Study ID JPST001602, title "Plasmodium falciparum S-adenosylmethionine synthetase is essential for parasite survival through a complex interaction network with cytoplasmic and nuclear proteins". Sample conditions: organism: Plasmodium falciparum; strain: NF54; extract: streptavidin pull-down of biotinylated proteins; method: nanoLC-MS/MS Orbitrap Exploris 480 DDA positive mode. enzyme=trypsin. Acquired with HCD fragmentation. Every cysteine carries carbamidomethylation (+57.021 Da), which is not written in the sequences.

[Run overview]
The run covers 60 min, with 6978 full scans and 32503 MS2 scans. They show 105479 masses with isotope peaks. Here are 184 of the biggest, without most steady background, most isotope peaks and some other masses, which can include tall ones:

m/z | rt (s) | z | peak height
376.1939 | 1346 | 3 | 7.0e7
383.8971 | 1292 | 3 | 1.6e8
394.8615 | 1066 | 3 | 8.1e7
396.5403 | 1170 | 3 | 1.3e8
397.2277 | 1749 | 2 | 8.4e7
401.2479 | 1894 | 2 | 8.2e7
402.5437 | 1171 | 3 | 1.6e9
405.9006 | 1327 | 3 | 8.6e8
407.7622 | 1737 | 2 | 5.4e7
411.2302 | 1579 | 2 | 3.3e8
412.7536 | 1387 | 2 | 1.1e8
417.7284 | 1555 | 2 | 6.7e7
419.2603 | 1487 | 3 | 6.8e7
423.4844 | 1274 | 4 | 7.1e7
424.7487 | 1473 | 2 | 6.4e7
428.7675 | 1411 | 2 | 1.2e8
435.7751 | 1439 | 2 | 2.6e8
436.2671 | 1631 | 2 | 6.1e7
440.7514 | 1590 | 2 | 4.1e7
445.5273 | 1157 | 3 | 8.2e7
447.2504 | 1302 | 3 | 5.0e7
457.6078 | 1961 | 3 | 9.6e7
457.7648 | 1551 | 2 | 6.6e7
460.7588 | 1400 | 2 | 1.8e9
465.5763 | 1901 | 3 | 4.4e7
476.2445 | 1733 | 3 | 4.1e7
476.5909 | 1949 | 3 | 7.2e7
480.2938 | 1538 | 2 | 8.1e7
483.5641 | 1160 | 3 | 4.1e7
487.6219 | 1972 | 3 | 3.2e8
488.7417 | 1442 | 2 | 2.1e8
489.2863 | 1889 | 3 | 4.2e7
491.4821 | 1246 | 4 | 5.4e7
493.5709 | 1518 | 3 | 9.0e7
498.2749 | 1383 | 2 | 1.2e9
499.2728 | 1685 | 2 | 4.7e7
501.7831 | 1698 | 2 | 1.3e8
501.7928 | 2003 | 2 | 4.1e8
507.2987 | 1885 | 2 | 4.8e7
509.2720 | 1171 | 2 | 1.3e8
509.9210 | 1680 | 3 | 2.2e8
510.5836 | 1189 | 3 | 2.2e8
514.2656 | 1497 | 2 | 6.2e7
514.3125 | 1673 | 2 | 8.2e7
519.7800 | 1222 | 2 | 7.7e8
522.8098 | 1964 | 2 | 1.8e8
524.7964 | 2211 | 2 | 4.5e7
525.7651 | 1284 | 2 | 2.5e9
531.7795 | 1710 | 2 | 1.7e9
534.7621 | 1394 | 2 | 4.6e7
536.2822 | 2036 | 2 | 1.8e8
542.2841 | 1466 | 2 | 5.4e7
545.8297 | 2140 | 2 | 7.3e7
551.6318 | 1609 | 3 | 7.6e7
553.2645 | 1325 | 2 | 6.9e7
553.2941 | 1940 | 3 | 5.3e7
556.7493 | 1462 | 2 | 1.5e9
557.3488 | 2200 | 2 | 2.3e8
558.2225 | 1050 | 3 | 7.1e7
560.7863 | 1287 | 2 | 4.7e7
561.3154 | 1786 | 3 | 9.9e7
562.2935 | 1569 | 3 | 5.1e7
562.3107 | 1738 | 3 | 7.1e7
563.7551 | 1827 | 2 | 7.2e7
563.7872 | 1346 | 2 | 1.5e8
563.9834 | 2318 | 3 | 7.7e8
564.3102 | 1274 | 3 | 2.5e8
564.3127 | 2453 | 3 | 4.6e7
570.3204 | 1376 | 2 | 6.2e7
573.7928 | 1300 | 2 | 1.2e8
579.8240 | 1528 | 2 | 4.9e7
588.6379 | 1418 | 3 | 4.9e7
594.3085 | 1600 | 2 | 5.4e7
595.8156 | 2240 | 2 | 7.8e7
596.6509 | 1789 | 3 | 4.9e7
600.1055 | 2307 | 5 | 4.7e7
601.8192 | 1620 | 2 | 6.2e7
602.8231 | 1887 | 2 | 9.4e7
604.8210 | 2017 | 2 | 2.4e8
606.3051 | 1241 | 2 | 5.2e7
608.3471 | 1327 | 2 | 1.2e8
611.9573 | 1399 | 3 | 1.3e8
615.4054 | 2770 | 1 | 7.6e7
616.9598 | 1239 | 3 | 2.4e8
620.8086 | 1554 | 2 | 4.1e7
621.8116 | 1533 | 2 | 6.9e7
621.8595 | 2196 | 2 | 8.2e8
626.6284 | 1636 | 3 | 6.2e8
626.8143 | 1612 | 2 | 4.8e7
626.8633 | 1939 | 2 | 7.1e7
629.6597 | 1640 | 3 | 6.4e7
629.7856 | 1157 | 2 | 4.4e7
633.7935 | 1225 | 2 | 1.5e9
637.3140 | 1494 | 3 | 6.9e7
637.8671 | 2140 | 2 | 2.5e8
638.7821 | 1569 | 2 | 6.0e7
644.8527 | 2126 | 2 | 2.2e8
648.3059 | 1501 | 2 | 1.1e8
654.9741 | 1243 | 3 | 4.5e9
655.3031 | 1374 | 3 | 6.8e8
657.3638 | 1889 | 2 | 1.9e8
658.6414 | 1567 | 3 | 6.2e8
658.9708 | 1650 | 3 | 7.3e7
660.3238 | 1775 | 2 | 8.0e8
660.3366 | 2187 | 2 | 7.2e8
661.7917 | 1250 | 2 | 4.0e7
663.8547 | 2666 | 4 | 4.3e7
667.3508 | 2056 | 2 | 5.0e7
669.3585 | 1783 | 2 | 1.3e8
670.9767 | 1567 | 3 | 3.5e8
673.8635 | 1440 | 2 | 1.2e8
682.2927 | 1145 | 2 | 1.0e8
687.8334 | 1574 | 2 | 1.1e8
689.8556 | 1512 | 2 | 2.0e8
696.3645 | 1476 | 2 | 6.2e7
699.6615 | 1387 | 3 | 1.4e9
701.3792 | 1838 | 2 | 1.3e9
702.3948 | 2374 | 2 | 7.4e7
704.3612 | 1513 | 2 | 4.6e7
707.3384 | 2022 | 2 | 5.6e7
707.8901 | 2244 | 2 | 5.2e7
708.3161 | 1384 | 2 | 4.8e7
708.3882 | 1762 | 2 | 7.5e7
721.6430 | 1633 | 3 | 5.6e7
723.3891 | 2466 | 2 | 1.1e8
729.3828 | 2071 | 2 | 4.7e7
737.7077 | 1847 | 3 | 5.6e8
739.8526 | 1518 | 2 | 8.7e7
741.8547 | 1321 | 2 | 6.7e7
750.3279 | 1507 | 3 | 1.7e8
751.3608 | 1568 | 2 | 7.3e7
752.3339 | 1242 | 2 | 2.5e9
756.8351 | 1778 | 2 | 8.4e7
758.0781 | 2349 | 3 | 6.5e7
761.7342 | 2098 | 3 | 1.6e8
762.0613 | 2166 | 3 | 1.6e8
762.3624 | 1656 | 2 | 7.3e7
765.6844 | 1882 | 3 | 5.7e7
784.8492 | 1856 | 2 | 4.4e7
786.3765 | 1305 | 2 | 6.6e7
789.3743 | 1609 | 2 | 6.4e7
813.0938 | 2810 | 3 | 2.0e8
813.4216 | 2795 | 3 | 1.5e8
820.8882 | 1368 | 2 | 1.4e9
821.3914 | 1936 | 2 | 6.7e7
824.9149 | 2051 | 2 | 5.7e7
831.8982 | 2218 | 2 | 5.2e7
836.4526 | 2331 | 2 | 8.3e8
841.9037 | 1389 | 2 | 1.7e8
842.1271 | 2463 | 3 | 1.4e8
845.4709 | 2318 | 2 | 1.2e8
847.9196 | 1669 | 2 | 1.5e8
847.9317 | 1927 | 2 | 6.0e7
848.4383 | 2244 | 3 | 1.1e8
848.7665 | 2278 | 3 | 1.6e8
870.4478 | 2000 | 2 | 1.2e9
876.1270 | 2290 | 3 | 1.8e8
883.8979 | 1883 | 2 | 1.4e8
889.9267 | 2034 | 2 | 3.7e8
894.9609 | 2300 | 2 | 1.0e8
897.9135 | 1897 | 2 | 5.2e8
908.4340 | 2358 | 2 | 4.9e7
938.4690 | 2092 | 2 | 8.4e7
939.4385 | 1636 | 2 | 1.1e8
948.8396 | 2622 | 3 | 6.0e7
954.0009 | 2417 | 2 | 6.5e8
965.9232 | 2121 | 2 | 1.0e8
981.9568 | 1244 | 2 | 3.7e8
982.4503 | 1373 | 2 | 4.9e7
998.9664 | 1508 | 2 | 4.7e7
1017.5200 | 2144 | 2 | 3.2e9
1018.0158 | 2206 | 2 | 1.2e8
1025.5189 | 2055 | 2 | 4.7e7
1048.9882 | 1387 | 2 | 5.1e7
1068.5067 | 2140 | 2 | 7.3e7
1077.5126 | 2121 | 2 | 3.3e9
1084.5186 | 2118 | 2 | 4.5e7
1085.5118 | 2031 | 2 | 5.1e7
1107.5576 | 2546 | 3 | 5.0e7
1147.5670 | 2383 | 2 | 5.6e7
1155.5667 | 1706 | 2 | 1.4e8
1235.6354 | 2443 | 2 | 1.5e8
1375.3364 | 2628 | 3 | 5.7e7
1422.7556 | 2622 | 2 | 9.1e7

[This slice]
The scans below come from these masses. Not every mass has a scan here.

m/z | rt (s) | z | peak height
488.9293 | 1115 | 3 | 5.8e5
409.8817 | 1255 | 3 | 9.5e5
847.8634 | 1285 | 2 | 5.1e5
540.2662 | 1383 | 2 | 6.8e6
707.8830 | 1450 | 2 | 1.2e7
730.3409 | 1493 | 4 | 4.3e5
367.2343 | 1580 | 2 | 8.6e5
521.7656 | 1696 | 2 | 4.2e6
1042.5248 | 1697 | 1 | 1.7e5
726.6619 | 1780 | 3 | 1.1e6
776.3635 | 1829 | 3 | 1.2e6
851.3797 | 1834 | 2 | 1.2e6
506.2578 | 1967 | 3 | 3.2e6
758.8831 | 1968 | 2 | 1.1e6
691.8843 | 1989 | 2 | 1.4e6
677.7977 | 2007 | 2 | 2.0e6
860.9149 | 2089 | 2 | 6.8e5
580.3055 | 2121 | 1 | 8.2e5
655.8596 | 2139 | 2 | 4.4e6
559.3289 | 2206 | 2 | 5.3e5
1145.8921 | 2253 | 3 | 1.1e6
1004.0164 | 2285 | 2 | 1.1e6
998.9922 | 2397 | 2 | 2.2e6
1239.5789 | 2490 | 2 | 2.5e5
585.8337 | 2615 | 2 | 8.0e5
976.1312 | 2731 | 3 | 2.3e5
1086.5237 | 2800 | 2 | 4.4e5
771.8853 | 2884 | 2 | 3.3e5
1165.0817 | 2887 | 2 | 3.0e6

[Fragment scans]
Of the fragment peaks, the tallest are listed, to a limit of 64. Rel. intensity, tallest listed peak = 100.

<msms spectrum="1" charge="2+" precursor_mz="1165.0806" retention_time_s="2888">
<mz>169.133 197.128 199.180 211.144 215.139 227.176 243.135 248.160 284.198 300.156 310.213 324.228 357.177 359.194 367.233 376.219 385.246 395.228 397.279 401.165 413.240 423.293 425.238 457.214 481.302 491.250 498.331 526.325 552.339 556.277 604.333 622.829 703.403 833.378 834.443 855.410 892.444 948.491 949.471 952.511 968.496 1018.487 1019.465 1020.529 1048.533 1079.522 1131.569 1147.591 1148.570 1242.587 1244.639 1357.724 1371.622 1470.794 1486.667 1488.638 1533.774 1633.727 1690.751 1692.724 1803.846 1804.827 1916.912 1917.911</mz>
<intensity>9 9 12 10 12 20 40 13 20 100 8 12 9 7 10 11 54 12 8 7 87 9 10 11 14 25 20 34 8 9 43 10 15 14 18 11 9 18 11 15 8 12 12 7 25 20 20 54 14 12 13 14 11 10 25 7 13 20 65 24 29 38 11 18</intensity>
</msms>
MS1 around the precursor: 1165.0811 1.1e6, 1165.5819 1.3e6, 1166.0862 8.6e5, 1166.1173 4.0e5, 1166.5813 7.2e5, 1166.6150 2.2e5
Matched peaks:
248.160	y2
376.219	y3
491.250	y4
604.333	y5
703.403	y6
834.443	y7
948.491	y8
1079.522	y9
1242.587	y10
1371.622	y11
1486.667	y12
1633.727	y13
1690.751	y14
1803.846	y15
1916.912	y16
243.135	b2
300.156	b3
413.240	b4
526.325	b5
359.194	y3-NH3
395.228	b4-H2O
215.139	a2
385.246	a4
498.331	a5
199.180	internal II-CO
227.176	internal II
284.198	internal GII
357.177	internal LDQ
397.279	internal GIIL
1917.911	y16 isotope
Proposed sequence: IEGIILGFDEYMNMVLDQTK
Reliability: 0.99
Lower-ranked matches: none found

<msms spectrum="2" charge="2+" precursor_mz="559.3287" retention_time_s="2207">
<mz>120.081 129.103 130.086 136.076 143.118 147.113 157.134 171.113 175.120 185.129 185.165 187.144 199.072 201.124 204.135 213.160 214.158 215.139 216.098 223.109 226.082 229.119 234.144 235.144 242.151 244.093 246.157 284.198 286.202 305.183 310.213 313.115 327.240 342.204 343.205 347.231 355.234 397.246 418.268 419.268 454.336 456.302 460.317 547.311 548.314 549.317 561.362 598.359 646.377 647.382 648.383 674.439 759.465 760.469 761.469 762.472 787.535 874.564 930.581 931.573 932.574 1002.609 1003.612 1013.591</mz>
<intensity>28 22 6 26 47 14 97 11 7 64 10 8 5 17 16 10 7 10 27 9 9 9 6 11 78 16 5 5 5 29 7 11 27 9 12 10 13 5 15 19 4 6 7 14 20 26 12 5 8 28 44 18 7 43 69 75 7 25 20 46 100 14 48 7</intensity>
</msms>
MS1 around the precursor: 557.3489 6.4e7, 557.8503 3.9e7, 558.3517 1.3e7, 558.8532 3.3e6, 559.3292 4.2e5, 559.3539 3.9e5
Matched peaks:
147.113	y1
234.144	y2
347.231	y3
460.317	y4
561.362	y5
674.439	y6
787.535	y7
874.564	y8
1003.612	y9
244.093	b2
129.103	y1-H2O
130.086	y1-NH3
226.082	b2-H2O
313.115	b3-H2O
216.098	a2
Proposed sequence: NESILTLLSK
Reliability: 0.99
Lower-ranked matches: none found

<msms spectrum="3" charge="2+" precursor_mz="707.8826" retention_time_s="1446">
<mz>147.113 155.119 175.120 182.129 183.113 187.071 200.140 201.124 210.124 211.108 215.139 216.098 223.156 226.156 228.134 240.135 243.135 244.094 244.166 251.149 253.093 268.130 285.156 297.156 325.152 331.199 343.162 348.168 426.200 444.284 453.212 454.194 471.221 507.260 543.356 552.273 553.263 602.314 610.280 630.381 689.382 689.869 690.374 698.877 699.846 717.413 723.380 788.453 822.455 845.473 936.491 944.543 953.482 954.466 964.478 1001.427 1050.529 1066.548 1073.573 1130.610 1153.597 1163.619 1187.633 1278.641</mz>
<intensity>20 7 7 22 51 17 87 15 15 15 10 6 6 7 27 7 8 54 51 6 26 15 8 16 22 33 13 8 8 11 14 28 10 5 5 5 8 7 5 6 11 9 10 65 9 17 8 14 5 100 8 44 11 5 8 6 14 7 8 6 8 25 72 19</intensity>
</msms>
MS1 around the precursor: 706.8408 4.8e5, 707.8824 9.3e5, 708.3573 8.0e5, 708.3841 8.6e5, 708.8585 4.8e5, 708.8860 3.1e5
Matched peaks:
147.113	y1
244.166	y2
331.199	y3
444.284	y4
543.356	y5
630.381	y6
717.413	y7
788.453	y8
845.473	y9
944.543	y10
1073.573	y11
1130.610	y12
1187.633	y13
228.134	b2
285.156	b3
471.221	b5
226.156	y2-H2O
210.124	b2-H2O
211.108	b2-NH3
268.130	b3-NH3
325.152	b4-NH3
453.212	b5-H2O
454.194	b5-NH3
552.273	b6-H2O
553.263	b6-NH3
610.280	b7-NH3
953.482	b11-H2O
954.466	b11-NH3
1066.548	b12-H2O
1153.597	b13-H2O
200.140	a2
698.877	prec-H2O++
183.113	internal LS-H2O
187.071	internal GE
201.124	internal LS
216.098	internal GAS
244.094	internal GGE
343.162	internal VGGE
Proposed sequence: QVGGEVGASSVLSPK
Reliability: 0.99
Lower-ranked matches: none found

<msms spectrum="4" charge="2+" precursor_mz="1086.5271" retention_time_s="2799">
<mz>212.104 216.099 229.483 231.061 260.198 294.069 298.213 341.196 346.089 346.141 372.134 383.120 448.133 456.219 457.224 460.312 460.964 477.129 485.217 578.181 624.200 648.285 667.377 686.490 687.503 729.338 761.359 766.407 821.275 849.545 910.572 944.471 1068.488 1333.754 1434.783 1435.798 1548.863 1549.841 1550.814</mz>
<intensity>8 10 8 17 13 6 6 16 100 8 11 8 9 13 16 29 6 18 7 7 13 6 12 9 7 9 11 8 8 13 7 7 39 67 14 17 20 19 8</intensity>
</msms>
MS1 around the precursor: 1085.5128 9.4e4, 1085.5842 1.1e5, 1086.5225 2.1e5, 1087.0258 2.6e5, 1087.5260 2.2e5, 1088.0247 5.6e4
Matched peaks:
260.198	y2
460.312	y4
686.490	y6
849.545	y7
1333.754	y11
667.377	y11++
1434.783	y12
1548.863	y13
231.061	b2
346.089	b3
477.129	b4
624.200	b5
766.407	y13-NH3++
821.275	b7-H2O
212.104	internal PN
216.099	internal NT
372.134	internal PNC
485.217	internal PNCI
648.285	internal PNCIY
1435.798	y12 isotope
Proposed sequence: DDDMFNTPNCIYLLSILK
Reliability: 0.99
Lower-ranked matches: none found

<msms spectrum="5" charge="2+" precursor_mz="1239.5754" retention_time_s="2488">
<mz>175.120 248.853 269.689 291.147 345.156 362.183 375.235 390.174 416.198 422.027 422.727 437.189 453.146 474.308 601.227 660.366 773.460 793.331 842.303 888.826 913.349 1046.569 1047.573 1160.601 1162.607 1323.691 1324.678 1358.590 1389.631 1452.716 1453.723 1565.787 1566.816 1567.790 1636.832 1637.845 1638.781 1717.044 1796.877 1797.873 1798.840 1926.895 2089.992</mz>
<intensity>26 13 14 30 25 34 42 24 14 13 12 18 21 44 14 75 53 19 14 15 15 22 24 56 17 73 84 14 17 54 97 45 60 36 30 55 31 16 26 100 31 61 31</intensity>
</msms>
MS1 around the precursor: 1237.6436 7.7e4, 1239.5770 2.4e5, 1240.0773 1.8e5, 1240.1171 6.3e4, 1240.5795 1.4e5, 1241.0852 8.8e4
Matched peaks:
175.120	y1
375.235	y3
474.308	y4
660.366	y6
773.460	y7
1046.569	y9
1160.601	y10
1323.691	y11
1452.716	y12
1565.787	y13
1636.832	y14
1796.877	y15
390.174	b5
842.303	b8
913.349	b9
362.183	a5
345.156	internal CAL
453.146	internal YEC
1047.573	y9 isotope
1637.845	y14 isotope
Proposed sequence: GGGFAYECALEYNCILGEVSLR
Reliability: 0.99
Lower-ranked matches: none found

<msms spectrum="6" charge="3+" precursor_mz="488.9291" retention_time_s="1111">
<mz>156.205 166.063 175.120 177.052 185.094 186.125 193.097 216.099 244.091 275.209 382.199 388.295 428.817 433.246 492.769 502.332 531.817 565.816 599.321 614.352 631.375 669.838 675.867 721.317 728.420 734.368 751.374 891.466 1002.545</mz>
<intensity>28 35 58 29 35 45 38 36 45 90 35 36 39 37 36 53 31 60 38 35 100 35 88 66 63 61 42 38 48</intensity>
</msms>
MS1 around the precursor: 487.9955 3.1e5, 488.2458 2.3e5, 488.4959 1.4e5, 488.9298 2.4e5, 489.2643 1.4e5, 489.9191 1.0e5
Matched peaks:
275.209	y2
388.295	y3
502.332	y4
631.375	y5
1002.545	y8
565.816	y9++
675.867	y11++
721.317	b6
614.352	y5-NH3
492.769	y8-H2O++
216.099	internal EN-CO
244.091	internal EN
Proposed sequence: NGYKEEIENLKK
Reliability: 0.99
Lower-ranked matches: none found

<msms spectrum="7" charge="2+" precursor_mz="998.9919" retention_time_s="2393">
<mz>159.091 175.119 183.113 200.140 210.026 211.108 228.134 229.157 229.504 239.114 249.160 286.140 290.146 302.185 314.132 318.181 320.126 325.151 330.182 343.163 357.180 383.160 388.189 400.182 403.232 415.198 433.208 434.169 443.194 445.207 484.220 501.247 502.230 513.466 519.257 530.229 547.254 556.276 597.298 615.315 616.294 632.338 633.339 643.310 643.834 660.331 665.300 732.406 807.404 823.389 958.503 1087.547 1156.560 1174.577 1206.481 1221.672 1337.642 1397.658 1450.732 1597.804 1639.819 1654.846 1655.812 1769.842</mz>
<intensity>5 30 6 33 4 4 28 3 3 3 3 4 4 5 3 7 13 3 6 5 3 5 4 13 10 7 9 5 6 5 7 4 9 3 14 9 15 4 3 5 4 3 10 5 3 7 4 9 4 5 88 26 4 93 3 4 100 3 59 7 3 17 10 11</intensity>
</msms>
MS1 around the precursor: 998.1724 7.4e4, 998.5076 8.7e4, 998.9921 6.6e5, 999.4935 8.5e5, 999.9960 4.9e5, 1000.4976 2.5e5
Matched peaks:
175.119	y1
290.146	y2
403.232	y3
633.339	y5
732.406	y6
958.503	y8
1087.547	y9
1174.577	y10
1337.642	y11
1450.732	y12
1597.804	y13
1769.842	y15
228.134	b2
343.163	b3
400.182	b4
547.254	b5
660.331	b6
1156.560	y10-H2O
211.108	b2-NH3
325.151	b3-H2O
383.160	b4-NH3
530.229	b5-NH3
643.310	b6-NH3
200.140	a2
519.257	a5
632.338	a6
286.140	internal LDG
314.132	internal SEP
318.181	internal GFL
320.126	internal DGF
330.182	internal VMV
433.208	internal LDGF
Proposed sequence: NLDGFLYSEPEVMVIDR
Reliability: 0.99
Lower-ranked matches: none found

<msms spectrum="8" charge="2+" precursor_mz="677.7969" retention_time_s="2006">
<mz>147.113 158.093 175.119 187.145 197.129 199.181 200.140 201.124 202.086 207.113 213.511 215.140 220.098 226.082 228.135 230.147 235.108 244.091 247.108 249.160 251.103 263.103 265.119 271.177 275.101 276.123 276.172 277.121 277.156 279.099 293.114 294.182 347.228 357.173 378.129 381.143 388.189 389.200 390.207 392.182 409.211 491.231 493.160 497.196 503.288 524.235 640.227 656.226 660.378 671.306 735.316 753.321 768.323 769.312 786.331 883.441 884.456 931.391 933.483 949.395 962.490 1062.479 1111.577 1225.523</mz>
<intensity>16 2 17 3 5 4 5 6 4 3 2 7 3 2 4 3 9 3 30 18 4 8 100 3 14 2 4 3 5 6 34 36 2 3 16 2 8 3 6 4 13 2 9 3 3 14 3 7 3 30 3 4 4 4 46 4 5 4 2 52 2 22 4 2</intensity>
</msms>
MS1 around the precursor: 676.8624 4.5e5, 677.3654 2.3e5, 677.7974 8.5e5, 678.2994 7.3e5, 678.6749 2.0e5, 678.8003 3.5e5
Matched peaks:
147.113	y1
294.182	y2
409.211	y3
524.235	y4
671.306	y5
786.331	y6
949.395	y7
1062.479	y8
293.114	b2
276.172	y2-H2O
277.156	y2-NH3
392.182	y3-NH3
768.323	y6-H2O
769.312	y6-NH3
931.391	y7-H2O
275.101	b2-H2O
388.189	b3-H2O
265.119	a2
235.108	internal DF-CO
251.103	internal YD-CO
263.103	internal DF
279.099	internal YD
378.129	internal DFD
493.160	internal DFDD
Proposed sequence: EYLYDFDDFK
Reliability: 0.99
Lower-ranked matches: none found

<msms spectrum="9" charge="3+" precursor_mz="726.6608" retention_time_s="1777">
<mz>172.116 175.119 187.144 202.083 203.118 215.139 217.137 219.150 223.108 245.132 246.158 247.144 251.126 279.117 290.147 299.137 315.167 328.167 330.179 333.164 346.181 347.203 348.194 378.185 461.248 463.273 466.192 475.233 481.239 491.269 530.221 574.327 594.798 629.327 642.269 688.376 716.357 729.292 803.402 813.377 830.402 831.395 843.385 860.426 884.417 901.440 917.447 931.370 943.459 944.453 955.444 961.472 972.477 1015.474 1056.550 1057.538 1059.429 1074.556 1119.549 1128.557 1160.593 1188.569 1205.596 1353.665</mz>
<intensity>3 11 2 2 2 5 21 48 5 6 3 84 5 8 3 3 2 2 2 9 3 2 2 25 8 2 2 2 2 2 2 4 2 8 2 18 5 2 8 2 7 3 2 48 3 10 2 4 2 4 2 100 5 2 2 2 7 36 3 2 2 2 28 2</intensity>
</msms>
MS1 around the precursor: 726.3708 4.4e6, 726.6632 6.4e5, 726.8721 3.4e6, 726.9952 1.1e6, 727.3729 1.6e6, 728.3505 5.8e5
Matched peaks:
175.119	y1
290.147	y2
629.327	y5
315.167	y5++
716.357	y6
830.402	y7
901.440	y8
972.477	y9
1119.549	y10
642.269	b5
729.292	b6
931.370	b8
466.192	b8++
1059.429	b9
530.221	b9++
813.377	y7-NH3
884.417	y8-NH3
955.444	y9-NH3
Proposed sequence: NENHFSMAQFAANSPIEDR
Reliability: 0.90
Lower-ranked matches: none found

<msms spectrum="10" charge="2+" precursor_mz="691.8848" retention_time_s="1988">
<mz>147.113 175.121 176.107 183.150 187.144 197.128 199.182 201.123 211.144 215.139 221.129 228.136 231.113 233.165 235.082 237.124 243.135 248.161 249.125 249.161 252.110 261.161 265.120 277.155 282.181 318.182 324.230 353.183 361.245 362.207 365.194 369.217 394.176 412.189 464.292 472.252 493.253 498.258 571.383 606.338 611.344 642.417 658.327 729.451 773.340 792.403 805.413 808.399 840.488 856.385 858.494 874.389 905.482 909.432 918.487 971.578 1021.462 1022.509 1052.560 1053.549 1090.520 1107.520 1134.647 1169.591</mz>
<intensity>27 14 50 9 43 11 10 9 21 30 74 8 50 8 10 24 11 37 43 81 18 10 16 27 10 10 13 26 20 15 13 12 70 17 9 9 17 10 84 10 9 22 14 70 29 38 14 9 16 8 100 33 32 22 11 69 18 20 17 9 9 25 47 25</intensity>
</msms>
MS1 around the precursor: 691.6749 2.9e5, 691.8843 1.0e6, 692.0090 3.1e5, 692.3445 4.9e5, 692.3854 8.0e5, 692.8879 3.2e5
Matched peaks:
147.113	y1
248.161	y2
361.245	y3
571.383	y5
642.417	y6
729.451	y7
858.494	y8
971.578	y9
1134.647	y10
249.125	b2
412.189	b3
909.432	b8
840.488	y8-H2O
231.113	b2-H2O
394.176	b3-H2O
221.129	a2
183.150	internal PL-CO
187.144	internal IT-CO
197.128	internal IT-H2O
211.144	internal PL
215.139	internal IT
237.124	internal TY-CO
243.135	internal LE
249.161	internal YL-CO
265.120	internal TY
277.155	internal YL
282.181	internal APL
324.230	internal PLI
369.217	internal SAPL
Proposed sequence: FTYLESAPLITK
Reliability: 0.99
Lower-ranked matches: none found

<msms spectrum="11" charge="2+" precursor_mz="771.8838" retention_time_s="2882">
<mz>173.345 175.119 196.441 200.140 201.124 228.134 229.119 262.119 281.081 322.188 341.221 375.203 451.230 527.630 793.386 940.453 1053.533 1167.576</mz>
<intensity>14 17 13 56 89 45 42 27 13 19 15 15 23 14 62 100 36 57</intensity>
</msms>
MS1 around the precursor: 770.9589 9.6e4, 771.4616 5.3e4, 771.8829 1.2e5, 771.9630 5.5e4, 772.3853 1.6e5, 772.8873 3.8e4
Matched peaks:
175.119	y1
322.188	y2
451.230	y3
793.386	y6
940.453	y7
1053.533	y8
1167.576	y9
229.119	b2
201.124	a2
200.140	internal NL-CO
228.134	internal NL
262.119	internal FN
375.203	internal LFN
Proposed sequence: DLFNLFNLDEFR
Reliability: 0.99
Lower-ranked matches: none found

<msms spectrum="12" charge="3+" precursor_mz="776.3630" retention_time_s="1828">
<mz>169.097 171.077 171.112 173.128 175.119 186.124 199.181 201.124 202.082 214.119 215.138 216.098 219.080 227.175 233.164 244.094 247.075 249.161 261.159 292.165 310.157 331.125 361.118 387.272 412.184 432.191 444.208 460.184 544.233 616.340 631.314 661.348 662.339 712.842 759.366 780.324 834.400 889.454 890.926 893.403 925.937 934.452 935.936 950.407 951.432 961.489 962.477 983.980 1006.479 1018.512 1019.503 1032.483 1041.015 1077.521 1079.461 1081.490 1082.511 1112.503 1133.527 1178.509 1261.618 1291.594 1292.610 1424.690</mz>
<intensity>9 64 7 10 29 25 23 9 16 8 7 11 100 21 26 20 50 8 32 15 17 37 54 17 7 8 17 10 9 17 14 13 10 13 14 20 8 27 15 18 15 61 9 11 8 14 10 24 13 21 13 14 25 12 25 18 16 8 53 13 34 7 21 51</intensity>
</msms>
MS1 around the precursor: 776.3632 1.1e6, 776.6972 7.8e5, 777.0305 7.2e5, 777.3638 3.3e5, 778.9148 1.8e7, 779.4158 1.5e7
Matched peaks:
175.119	y1
387.272	y3
616.340	y5
889.454	y7
1018.512	y8
1133.527	y9
1261.618	y10
631.314	y10++
1424.690	y11
712.842	y11++
890.926	y14++
934.452	y15++
983.980	y16++
1041.015	y17++
247.075	b2
361.118	b3
460.184	b4
925.937	y15-NH3++
1032.483	y17-NH3++
219.080	a2
432.191	a4
186.124	internal NV-CO
202.082	internal SN
214.119	internal NV
216.098	internal NE-CO
244.094	internal NE
292.165	internal YK
331.125	internal SNE
444.208	internal SNEI
Proposed sequence: DMNVSNEIYKDEICNDVIR
Reliability: 0.99
Lower-ranked matches: none found
Likely interfering peptide: FISQALLSGCDDVK (2+, m/z 776.89): b2 261.159, y7 780.324, y8 893.403, y10 1077.521, y12 1292.610

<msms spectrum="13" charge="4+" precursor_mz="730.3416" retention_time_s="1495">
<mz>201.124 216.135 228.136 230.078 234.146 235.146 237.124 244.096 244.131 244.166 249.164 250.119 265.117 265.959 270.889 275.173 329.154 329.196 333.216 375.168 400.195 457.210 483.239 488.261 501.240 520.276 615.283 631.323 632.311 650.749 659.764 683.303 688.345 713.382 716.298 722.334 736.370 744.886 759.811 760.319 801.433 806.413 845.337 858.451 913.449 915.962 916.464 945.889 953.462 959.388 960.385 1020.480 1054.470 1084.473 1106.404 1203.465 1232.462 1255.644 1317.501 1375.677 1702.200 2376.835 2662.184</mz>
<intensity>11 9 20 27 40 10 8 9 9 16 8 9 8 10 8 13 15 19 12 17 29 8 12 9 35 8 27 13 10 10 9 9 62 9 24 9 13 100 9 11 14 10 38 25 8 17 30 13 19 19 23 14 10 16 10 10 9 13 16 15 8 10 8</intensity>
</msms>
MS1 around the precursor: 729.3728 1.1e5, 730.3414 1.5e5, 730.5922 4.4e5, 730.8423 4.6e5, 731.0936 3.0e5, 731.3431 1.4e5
Matched peaks:
234.146	y2
333.216	y3
631.323	y11++
1375.677	y12
688.345	y12++
744.886	y13++
801.433	y14++
858.451	y15++
915.962	y16++
329.154	b3
400.195	b4
501.240	b5
615.283	b6
845.337	b8
959.388	b9
1203.465	b11
1317.501	b12
216.135	y2-H2O
329.196	y6-NH3++
736.370	y13-NH3++
483.239	b5-H2O
650.749	b12-NH3++
228.136	internal NI
230.078	internal ND
916.464	y16++ isotope
Proposed sequence: RGDATNDDNEDNIINSNDDRLEVVSK
Reliability: 0.99
Lower-ranked matches: none found

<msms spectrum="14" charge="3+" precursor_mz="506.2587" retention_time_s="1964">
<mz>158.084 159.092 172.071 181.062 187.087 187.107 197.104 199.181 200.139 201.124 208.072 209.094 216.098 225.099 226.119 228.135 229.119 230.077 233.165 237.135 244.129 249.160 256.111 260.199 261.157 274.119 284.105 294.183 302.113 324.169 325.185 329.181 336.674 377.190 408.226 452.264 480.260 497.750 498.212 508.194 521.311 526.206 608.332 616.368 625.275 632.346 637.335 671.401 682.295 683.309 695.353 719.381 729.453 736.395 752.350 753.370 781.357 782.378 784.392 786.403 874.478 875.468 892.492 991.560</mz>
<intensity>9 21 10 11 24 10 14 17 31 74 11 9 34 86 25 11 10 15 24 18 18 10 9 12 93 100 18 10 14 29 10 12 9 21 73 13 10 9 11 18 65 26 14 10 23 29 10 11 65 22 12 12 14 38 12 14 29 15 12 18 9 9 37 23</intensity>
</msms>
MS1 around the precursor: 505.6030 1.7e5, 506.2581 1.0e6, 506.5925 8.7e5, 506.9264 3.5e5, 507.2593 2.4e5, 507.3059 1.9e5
Matched peaks:
261.157	y2
408.226	y3
521.311	y4
325.185	y5++
736.395	y6
892.492	y8
991.560	y9
608.332	y11++
302.113	b2
526.206	b4
625.275	b5
682.295	b6
781.357	b7
244.129	y2-NH3
632.346	y5-NH3
719.381	y6-NH3
874.478	y8-H2O
875.468	y8-NH3
284.105	b2-H2O
508.194	b4-H2O
274.119	a2
498.212	a4
753.370	a7
187.107	internal VS
197.104	internal SH-CO
216.098	internal SQ
225.099	internal SH
237.135	internal HV
324.169	internal SHV
329.181	internal SQL
159.092	imm W
Proposed sequence: DWSHVGVSQLFNK
Reliability: 0.99
Lower-ranked matches: none found

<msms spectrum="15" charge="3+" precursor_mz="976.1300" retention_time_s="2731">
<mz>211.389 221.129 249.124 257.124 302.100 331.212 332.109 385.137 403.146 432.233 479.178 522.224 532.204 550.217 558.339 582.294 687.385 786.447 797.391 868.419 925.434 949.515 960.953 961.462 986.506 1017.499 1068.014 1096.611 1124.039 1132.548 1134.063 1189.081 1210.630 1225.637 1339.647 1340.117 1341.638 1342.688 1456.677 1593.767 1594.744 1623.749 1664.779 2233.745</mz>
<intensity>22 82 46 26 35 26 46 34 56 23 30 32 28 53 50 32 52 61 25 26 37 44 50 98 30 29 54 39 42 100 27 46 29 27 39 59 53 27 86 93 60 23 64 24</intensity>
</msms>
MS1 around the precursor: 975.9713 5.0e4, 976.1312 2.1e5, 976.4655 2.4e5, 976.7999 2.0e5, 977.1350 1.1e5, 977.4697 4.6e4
Matched peaks:
331.212	y3
558.339	y5
687.385	y6
786.447	y7
949.515	y8
1210.630	y10
1341.638	y11
1456.677	y12
1593.767	y13
797.391	y13++
1664.779	y14
868.419	y15++
925.434	y16++
960.953	y17++
1017.499	y18++
1068.014	y19++
1132.548	y20++
1189.081	y21++
1339.647	y24++
249.124	b2
479.178	b4
550.217	b5
1124.039	y20-NH3++
532.204	b5-H2O
221.129	a2
522.224	a5
257.124	internal ANA
302.100	internal DDA
332.109	internal TDD
403.146	internal TDDA
961.462	y17++ isotope
Proposed sequence: FTDDAIETIANAAHDMNFYVENIGVR
Reliability: 0.99
Lower-ranked matches: none found

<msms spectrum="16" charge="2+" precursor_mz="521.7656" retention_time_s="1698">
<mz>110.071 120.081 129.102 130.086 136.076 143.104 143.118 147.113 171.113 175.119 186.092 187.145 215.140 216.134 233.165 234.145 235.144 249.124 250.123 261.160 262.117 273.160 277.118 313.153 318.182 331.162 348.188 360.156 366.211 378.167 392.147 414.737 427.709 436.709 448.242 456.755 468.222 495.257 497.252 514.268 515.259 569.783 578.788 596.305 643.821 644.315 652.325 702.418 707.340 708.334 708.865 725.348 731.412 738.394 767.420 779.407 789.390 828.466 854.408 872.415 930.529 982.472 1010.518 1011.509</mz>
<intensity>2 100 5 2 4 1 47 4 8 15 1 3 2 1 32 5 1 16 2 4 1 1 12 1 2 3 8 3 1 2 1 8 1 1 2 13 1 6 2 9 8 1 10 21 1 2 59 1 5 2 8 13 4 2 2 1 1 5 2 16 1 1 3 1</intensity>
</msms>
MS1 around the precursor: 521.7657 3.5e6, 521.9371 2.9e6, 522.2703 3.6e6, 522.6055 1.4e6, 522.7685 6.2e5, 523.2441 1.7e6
Matched peaks:
147.113	y1
234.145	y2
348.188	y3
495.257	y4
596.305	y5
725.348	y6
872.415	y7
436.709	y7++
171.113	b2
318.182	b3
129.102	y1-H2O
130.086	y1-NH3
216.134	y2-H2O
331.162	y3-NH3
707.340	y6-H2O
854.408	y7-H2O
427.709	y7-H2O++
143.118	a2
233.165	internal IF-CO
249.124	internal TF
261.160	internal IF
262.117	internal FN
277.118	internal FE
360.156	internal FET-H2O
378.167	internal FET
120.081	imm F
Proposed sequence: GIFETFNSK
Reliability: 0.99
Lower-ranked matches: none found

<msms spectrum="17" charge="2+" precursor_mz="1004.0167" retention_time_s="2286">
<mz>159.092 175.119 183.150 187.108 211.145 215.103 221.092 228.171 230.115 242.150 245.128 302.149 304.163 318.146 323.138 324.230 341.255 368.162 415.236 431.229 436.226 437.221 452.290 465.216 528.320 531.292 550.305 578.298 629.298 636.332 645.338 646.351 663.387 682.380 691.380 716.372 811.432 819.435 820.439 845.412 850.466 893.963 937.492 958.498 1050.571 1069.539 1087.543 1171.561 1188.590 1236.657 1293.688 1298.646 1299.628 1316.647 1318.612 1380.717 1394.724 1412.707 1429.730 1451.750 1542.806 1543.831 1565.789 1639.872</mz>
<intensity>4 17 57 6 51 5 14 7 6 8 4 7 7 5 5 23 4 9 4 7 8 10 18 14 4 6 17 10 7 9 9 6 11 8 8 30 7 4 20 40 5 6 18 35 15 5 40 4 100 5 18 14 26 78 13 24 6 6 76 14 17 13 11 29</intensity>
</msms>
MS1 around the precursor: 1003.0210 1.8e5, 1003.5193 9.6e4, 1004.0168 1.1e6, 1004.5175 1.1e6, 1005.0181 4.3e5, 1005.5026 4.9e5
Matched peaks:
175.119	y1
304.163	y2
531.292	y4
645.338	y5
716.372	y6
845.412	y7
958.498	y8
1087.543	y9
1188.590	y10
1316.647	y11
1429.730	y12
1542.806	y13
1639.872	y14
820.439	y14++
893.963	y15++
221.092	b2
368.162	b3
465.216	b4
578.298	b5
691.380	b6
819.435	b7
1069.539	y9-H2O
1171.561	y10-NH3
1298.646	y11-H2O
1299.628	y11-NH3
1412.707	y12-NH3
811.432	y14-H2O++
437.221	a4
550.305	a5
663.387	a6
183.150	internal PI-CO
211.145	internal PI
230.115	internal QT
242.150	internal LQ
245.128	internal FP
302.149	internal GFP
324.230	internal PIL
415.236	internal GFPI
452.290	internal PILQ
682.380	internal PILQTE
Proposed sequence: YGFPILQTEIEANNIER
Reliability: 0.99
Lower-ranked matches: none found
Likely interfering peptide: DVTQNASGWISTISSTVSR (2+, m/z 1005.00): b2 215.103, y6 636.332, y8 850.466, y9 937.492, y11 1236.657, y12 1293.688, y13 1380.717, y14 1451.750, y15 1565.789

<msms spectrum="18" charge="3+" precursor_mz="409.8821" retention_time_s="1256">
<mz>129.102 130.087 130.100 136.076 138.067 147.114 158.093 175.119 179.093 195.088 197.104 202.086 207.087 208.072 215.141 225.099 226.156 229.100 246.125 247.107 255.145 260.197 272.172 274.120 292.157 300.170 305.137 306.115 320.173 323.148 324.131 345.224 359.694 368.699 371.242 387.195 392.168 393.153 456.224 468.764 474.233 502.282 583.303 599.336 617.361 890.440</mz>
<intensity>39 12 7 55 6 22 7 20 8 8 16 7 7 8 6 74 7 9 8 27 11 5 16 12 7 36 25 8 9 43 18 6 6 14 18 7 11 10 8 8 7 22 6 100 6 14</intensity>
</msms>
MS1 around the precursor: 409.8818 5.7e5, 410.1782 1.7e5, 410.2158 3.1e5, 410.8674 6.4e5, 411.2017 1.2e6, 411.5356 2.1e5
Matched peaks:
175.119	y1
272.172	y2
371.242	y3
502.282	y4
599.336	y5
300.170	y5++
368.699	y6++
468.764	y8++
158.093	y1-NH3
255.145	y2-NH3
274.120	b2-H2O
474.233	b4-H2O
197.104	internal SH-CO
207.087	internal SH-H2O
225.099	internal SH
229.100	internal PM
136.076	imm Y
Proposed sequence: QYLSHPMVPR
Reliability: 0.99
Lower-ranked matches: none found

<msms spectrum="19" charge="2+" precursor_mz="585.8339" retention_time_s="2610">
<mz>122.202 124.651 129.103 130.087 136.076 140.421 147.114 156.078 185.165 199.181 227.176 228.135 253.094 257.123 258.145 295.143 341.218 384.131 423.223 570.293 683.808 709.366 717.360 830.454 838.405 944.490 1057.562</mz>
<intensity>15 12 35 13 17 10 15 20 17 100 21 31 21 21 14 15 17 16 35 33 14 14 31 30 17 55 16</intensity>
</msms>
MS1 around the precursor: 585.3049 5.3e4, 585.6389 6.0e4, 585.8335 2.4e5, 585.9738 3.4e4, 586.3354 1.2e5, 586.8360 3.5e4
Matched peaks:
147.114	y1
423.223	y3
570.293	y4
717.360	y5
830.454	y6
944.490	y7
1057.562	y8
227.176	b2
341.218	b3
129.103	y1-H2O
130.087	y1-NH3
258.145	y2-H2O
199.181	a2
228.135	internal LN
295.143	internal FF
Proposed sequence: ILNLFFFEK
Reliability: 0.99
Lower-ranked matches: none found

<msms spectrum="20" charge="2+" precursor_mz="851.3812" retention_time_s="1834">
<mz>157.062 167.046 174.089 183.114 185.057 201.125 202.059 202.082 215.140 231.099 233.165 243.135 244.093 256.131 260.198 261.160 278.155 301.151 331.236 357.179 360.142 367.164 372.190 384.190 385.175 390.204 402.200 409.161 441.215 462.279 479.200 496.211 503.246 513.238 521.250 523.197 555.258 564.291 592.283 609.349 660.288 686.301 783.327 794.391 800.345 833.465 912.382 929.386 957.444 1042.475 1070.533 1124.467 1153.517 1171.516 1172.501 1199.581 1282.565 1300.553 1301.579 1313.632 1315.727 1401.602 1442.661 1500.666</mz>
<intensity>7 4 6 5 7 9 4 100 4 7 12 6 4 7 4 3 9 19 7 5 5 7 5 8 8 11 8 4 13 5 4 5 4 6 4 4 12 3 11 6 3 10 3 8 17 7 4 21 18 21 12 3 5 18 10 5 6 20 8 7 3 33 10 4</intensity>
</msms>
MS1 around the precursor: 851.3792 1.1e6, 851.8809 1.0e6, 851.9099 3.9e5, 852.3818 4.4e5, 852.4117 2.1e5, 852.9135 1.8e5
Matched peaks:
278.155	y2
441.215	y3
555.258	y4
686.301	y5
800.345	y6
929.386	y7
1042.475	y8
1171.516	y9
1300.553	y10
1401.602	y11
1500.666	y12
202.082	b2
301.151	b3
402.200	b4
660.288	b6
783.327	y6-NH3
1153.517	y9-H2O
1282.565	y10-H2O
185.057	b2-NH3
384.190	b4-H2O
385.175	b4-NH3
513.238	b5-H2O
174.089	a2
183.114	internal VT-H2O
201.125	internal VT
215.140	internal EL-CO
231.099	internal TE
243.135	internal EL
244.093	internal EN
357.179	internal LEN
360.142	internal TEE
523.197	internal NMNY
Proposed sequence: SNVTEELENMNYMK
Reliability: 0.99
Lower-ranked matches: none found

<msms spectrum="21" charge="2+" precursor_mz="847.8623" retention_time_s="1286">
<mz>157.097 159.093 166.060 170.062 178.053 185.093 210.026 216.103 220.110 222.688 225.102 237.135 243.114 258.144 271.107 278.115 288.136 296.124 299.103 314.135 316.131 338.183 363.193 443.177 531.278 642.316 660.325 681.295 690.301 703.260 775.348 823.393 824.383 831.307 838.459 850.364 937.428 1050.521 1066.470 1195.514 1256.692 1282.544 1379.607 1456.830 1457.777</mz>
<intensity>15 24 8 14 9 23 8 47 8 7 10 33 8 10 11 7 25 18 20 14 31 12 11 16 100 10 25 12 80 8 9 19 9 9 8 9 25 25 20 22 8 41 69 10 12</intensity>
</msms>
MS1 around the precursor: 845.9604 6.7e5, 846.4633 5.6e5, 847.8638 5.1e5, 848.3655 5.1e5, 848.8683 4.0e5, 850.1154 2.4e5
Matched peaks:
363.193	y3
531.278	y5
660.325	y6
823.393	y7
937.428	y8
1066.470	y9
1195.514	y10
1282.544	y11
1379.607	y12
690.301	y12++
316.131	b2
258.144	y2-H2O
642.316	y6-H2O
681.295	y12-H2O++
288.136	a2
157.097	internal PS-CO
185.093	internal PS
278.115	internal NY
296.124	internal EPS-H2O
314.135	internal EPS
443.177	internal EPSE
159.093	imm W
Proposed sequence: WEPSEENYEPASEK
Reliability: 0.99
Lower-ranked matches: none found

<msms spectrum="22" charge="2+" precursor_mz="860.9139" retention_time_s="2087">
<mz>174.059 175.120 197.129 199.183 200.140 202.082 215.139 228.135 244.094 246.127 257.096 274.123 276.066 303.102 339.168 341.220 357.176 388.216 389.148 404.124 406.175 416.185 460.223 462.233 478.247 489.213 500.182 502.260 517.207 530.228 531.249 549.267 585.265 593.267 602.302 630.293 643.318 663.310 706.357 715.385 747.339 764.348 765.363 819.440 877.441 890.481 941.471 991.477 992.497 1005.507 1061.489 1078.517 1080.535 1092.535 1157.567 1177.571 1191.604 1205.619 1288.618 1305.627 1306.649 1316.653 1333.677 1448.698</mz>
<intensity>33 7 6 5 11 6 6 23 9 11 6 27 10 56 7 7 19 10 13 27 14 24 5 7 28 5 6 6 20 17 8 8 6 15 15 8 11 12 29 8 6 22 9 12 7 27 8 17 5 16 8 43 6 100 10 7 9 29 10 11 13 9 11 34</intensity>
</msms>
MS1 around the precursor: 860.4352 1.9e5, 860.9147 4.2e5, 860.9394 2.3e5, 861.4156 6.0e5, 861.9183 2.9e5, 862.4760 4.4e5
Matched peaks:
462.233	y4
549.267	y5
663.310	y6
764.348	y7
877.441	y8
991.477	y9
1078.517	y10
1191.604	y11
1305.627	y12
174.059	b1
303.102	b2
416.185	b3
530.228	b4
643.318	b5
531.249	y5-H2O
747.339	y7-NH3
1061.489	y10-NH3
1288.618	y12-NH3
339.168	internal EIN-H2O
341.220	internal INI
357.176	internal EIN
Proposed sequence: [Acetyl]-MEINISNITNSSNNK
Reliability: 0.99
Lower-ranked matches: none found

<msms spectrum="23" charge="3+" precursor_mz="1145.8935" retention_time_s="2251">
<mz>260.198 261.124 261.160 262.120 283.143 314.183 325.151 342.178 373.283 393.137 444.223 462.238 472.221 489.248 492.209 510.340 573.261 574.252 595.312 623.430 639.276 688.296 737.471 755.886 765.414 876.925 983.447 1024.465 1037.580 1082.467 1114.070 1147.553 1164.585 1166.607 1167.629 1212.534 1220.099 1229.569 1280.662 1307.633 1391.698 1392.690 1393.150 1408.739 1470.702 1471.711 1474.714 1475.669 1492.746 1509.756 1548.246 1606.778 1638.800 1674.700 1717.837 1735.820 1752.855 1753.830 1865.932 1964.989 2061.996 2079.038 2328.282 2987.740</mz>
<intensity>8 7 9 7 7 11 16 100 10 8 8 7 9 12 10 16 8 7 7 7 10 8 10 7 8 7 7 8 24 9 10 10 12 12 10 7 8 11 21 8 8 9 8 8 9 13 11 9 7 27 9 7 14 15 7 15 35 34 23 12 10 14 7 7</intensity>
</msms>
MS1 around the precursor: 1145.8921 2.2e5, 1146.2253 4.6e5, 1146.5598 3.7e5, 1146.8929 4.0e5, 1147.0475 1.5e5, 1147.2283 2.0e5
Matched peaks:
260.198	y2
373.283	y3
510.340	y4
623.430	y5
737.471	y6
1037.580	y9
1166.607	y10
1280.662	y11
1408.739	y12
1509.756	y13
1638.800	y14
1752.855	y15
876.925	y15++
1865.932	y16
1964.989	y17
2079.038	y18
1392.690	y24++
342.178	b3
489.248	b4
1391.698	y12-NH3
1492.746	y13-NH3
1735.820	y15-NH3
2061.996	y18-NH3
1220.099	y21-NH3++
325.151	b3-NH3
472.221	b4-NH3
314.183	a3
261.160	internal IF
262.120	internal FN
462.238	internal TFNV
492.209	internal YDNV
Proposed sequence: NNIFYDNVETFNVINETQNEGNENLHIIK
Reliability: 0.99
Lower-ranked matches: none found

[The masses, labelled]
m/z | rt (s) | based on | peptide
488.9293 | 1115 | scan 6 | NGYKEEIENLKK
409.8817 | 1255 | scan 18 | QYLSHPMVPR
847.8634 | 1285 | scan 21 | WEPSEENYEPASEK
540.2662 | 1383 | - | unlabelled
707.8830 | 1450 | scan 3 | QVGGEVGASSVLSPK
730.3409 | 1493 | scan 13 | RGDATNDDNEDNIINSNDDRLEVVSK
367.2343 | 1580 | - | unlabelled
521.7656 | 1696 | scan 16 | GIFETFNSK
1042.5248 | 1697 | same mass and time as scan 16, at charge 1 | GIFETFNSK
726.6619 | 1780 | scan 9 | NENHFSMAQFAANSPIEDR
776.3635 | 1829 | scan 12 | DMNVSNEIYKDEICNDVIR
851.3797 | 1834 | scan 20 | SNVTEELENMNYMK
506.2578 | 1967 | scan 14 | DWSHVGVSQLFNK
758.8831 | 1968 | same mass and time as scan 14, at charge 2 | DWSHVGVSQLFNK
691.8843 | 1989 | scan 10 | FTYLESAPLITK
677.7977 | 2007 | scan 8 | EYLYDFDDFK
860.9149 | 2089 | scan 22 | [Acetyl]-MEINISNITNSSNNK
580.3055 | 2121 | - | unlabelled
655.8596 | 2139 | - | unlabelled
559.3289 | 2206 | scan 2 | NESILTLLSK
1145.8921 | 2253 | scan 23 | NNIFYDNVETFNVINETQNEGNENLHIIK
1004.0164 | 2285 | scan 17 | YGFPILQTEIEANNIER
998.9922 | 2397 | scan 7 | NLDGFLYSEPEVMVIDR
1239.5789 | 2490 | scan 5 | GGGFAYECALEYNCILGEVSLR
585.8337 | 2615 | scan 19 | ILNLFFFEK
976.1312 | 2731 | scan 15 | FTDDAIETIANAAHDMNFYVENIGVR
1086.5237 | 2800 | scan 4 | DDDMFNTPNCIYLLSILK
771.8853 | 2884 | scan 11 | DLFNLFNLDEFR
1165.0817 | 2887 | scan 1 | IEGIILGFDEYMNMVLDQTK